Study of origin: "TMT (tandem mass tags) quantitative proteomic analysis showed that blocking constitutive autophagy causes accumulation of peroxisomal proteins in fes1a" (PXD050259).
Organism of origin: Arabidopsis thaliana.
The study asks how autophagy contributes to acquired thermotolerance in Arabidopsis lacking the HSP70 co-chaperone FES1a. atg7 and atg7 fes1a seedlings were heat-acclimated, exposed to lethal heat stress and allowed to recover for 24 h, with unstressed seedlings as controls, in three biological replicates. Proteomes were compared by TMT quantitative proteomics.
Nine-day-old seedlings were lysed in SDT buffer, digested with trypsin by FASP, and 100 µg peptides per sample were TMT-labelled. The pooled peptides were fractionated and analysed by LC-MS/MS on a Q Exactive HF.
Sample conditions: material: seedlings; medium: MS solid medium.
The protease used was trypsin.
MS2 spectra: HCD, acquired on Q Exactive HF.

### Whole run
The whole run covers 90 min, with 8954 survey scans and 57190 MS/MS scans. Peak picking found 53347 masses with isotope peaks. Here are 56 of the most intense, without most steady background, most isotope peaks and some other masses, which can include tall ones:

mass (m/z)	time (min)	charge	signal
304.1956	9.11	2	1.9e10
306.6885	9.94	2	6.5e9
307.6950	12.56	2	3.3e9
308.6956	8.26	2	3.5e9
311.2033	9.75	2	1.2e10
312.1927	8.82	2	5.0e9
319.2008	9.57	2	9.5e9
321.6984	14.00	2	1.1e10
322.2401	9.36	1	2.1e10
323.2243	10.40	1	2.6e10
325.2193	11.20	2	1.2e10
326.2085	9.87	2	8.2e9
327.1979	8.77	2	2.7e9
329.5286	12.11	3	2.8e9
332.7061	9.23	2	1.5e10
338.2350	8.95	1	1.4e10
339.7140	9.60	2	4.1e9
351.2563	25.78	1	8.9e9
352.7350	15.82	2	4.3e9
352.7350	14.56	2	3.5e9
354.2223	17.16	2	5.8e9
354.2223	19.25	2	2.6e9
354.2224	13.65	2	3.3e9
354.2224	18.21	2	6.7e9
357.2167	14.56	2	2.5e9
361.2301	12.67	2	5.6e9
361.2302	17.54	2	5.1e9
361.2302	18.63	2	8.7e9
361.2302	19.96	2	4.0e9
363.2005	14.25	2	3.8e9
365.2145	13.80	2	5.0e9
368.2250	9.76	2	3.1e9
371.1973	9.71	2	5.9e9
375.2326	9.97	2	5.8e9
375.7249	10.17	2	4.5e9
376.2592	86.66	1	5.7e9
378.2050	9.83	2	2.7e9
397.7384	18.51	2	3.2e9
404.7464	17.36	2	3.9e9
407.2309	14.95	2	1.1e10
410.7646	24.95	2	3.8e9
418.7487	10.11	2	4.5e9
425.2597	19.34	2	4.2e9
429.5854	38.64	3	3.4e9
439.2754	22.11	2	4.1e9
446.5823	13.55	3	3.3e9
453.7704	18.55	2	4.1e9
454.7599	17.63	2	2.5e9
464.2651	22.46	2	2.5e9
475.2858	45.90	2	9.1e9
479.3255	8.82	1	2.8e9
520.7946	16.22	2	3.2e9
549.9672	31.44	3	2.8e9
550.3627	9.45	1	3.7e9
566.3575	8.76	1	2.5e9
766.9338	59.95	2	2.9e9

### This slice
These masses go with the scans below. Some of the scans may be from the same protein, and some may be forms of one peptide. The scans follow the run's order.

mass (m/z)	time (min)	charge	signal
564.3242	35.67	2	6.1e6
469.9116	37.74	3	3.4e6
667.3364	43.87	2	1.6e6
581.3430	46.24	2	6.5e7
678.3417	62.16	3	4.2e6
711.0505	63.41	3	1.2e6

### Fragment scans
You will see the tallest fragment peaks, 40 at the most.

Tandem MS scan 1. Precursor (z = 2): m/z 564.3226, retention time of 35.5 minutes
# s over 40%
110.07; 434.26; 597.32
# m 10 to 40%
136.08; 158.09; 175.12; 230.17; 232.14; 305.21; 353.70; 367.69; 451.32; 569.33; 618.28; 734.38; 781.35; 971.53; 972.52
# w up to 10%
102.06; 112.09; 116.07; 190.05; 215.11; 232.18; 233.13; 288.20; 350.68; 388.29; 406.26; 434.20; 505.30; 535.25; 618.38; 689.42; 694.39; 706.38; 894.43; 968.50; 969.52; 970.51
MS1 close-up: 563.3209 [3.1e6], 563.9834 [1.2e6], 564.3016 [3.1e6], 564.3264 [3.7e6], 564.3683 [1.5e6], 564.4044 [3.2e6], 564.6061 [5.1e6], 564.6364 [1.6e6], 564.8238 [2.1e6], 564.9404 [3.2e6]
What it could be:
#1 [TMTpro]-EAIATYR, probability 98%
Marked peaks:
ion	m/z
y_1	175.12
y_6	694.39
b_1	434.26
b_2	505.30
b_3	618.38
b_4	689.42
y_1-17	158.09
a_1	406.26
immonium E	102.06
immonium R-17	112.09
immonium Y	136.08
whole tag	305.21

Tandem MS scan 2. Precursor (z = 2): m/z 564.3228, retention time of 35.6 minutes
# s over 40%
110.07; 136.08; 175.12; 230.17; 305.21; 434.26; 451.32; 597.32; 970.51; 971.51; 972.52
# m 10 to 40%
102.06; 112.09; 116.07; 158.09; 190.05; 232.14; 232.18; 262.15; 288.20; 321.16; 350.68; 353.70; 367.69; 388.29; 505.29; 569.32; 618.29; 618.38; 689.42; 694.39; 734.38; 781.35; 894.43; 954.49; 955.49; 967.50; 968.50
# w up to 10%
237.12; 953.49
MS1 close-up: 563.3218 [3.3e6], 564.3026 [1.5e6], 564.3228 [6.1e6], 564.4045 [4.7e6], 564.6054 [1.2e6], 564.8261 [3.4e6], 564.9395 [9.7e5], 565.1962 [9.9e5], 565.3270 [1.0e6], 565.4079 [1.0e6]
Same precursor as scan 1 and at about the same time. The peaks in common include scan 1's b_1, b_2, b_3, b_4, y_1 and y_6.
What it could be:
#1 [TMTpro]-EAIATYR, probability 98%
Marked peaks:
ion	m/z
y_1	175.12
y_6	694.39
b_1	434.26
b_2	505.29
b_3	618.38
b_4	689.42
y_1-17	158.09
y_2-17	321.16
immonium E	102.06
immonium R-17	112.09
immonium Y	136.08
whole tag	305.21

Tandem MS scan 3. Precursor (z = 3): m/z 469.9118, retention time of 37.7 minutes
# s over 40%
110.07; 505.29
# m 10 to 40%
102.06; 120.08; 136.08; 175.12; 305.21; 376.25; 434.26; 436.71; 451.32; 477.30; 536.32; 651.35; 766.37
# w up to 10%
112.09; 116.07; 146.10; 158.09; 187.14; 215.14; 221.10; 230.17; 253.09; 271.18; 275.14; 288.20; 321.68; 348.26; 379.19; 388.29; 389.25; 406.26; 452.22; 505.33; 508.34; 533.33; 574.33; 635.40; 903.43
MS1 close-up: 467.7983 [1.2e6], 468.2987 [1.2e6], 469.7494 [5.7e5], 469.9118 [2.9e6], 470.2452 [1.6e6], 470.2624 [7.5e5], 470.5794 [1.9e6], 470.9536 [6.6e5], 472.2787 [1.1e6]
What it could be:
#1 [TMTpro]-AEHDDFTIR, probability 99%
Marked peaks:
ion	m/z
y_1	175.12
y_2	288.20
y_3	389.25
y_4	536.32
y_5	651.35
y_6	766.37
y_7	903.43
y_7(2+)	452.22
b_1	376.25
b_2	505.29
b_3(2+)	321.68
b_4(2+)	379.19
b_5(2+)	436.71
y_1-17	158.09
y_2-17	271.18
a_1	348.26
a_2	477.30
int. TI-28	187.14
int. TI	215.14
int. HD	253.09
immonium E	102.06
immonium H	110.07
immonium R-17	112.09
immonium F	120.08
whole tag	305.21

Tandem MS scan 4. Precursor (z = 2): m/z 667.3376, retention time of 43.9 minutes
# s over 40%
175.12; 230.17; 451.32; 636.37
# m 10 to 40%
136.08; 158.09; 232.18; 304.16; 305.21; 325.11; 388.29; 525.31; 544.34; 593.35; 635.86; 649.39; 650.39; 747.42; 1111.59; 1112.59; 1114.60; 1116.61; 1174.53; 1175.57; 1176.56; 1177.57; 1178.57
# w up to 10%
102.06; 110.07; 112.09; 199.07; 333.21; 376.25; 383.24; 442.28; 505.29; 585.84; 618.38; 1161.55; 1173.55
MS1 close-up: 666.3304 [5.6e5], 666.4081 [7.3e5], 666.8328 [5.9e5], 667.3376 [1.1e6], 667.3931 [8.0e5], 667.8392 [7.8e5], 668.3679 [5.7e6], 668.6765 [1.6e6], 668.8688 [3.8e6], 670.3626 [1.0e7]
What it could be:
#1 [TMTpro]-FNYTAEER, probability 90%
Marked peaks:
ion	m/z
y_1	175.12
y_2	304.16
y_1-17	158.09
immonium E	102.06
immonium R-17	112.09
immonium Y	136.08
whole tag	305.21

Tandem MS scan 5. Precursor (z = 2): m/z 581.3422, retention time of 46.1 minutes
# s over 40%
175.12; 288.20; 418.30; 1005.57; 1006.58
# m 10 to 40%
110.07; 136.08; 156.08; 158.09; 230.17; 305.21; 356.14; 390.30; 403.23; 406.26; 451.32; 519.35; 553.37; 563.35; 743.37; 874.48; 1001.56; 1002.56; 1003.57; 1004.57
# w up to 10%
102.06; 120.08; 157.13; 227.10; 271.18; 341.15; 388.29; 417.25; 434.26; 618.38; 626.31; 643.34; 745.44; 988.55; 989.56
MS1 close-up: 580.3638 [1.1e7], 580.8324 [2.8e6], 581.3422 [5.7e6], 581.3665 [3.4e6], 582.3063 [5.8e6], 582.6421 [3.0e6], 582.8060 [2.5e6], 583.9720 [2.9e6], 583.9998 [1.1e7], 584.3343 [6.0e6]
What it could be:
#1 [TMTpro]-TIPEELR, probability 95%
Marked peaks:
ion	m/z
y_1	175.12
y_2	288.20
y_3	417.25
y_5	643.34
b_1	406.26
b_2	519.35
b_4	745.44
b_5	874.48
y_1-17	158.09
y_2-17	271.18
y_5-17	626.31
int. PEE	356.14
immonium E	102.06
whole tag	305.21

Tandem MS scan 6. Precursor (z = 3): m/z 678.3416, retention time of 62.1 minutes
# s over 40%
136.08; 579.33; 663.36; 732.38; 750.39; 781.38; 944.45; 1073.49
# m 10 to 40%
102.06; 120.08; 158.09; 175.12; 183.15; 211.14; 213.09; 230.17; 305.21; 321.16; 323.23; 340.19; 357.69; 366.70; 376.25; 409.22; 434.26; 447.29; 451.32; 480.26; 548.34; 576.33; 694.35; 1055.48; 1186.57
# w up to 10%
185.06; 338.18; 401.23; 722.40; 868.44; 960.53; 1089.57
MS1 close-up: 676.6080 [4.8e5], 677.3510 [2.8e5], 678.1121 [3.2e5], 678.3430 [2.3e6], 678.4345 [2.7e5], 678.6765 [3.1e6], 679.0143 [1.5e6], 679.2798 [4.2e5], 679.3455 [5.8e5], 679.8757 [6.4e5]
What it could be:
#1 [TMTpro]-AATDSPIEYSDVAAYR, probability 99%
Marked peaks:
ion	m/z
y_1	175.12
y_2	338.18
y_3	409.22
y_4	480.26
y_5	579.33
y_6	694.35
y_7	781.38
y_8	944.45
y_9	1073.49
y_10	1186.57
b_1	376.25
b_2	447.29
b_3	548.34
b_4	663.36
b_5	750.39
b_7	960.53
b_8	1089.57
y_1-17	158.09
y_2-17	321.16
y_9-18	1055.48
b_5-18	732.38
a_5	722.40
int. PI-28	183.15
int. PI	211.14
int. PIE	340.19
immonium E	102.06
immonium Y	136.08
whole tag	305.21

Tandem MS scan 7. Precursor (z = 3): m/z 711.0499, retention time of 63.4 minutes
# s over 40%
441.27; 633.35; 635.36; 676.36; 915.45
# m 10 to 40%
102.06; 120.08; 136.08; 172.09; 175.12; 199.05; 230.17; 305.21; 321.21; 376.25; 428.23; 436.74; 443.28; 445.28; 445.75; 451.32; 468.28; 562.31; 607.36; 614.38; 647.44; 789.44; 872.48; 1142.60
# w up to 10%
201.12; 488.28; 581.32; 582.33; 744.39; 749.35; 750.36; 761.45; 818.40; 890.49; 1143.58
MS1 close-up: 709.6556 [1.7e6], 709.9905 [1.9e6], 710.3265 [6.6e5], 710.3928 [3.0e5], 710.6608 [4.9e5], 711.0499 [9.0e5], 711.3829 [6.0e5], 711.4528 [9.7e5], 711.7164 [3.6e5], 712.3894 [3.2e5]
What it could be:
#1 [TMTpro]-AGENITVNLPNSEEAIR, probability 99%
Marked peaks:
ion	m/z
y_1	175.12
y_4	488.28
y_7	818.40
y_8	915.45
b_1	376.25
b_3	562.31
b_4	676.36
b_5	789.44
b_6	890.49
b_6-18	872.48
a_5	761.45
immonium E	102.06
whole tag	305.21

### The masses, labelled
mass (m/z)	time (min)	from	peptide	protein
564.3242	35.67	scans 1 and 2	[TMTpro]-EAIATYR	Metal ion-binding protein (F4IX22)
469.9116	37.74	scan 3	[TMTpro]-AEHDDFTIR	PIR
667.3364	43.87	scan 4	[TMTpro]-FNYTAEER	PIR
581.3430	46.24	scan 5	[TMTpro]-TIPEELR	Metal ion-binding protein (F4IX22)
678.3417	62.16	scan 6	[TMTpro]-AATDSPIEYSDVAAYR	PIR
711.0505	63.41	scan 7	[TMTpro]-AGENITVNLPNSEEAIR	Metal ion-binding protein (F4IX22)

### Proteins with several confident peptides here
- Scans 1, 2, 5 and 7: 3 peptides of Metal ion-binding protein (At3g62010, F4IX22). These scans cover residues 266-282, 321-327 and 847-853 of its 1254 residues.
- Scans 3, 4 and 6: 3 peptides of Protein PIR (PIR, Q5S2C3). These scans cover residues 36-51, 362-370 and 451-458 of its 1282 residues.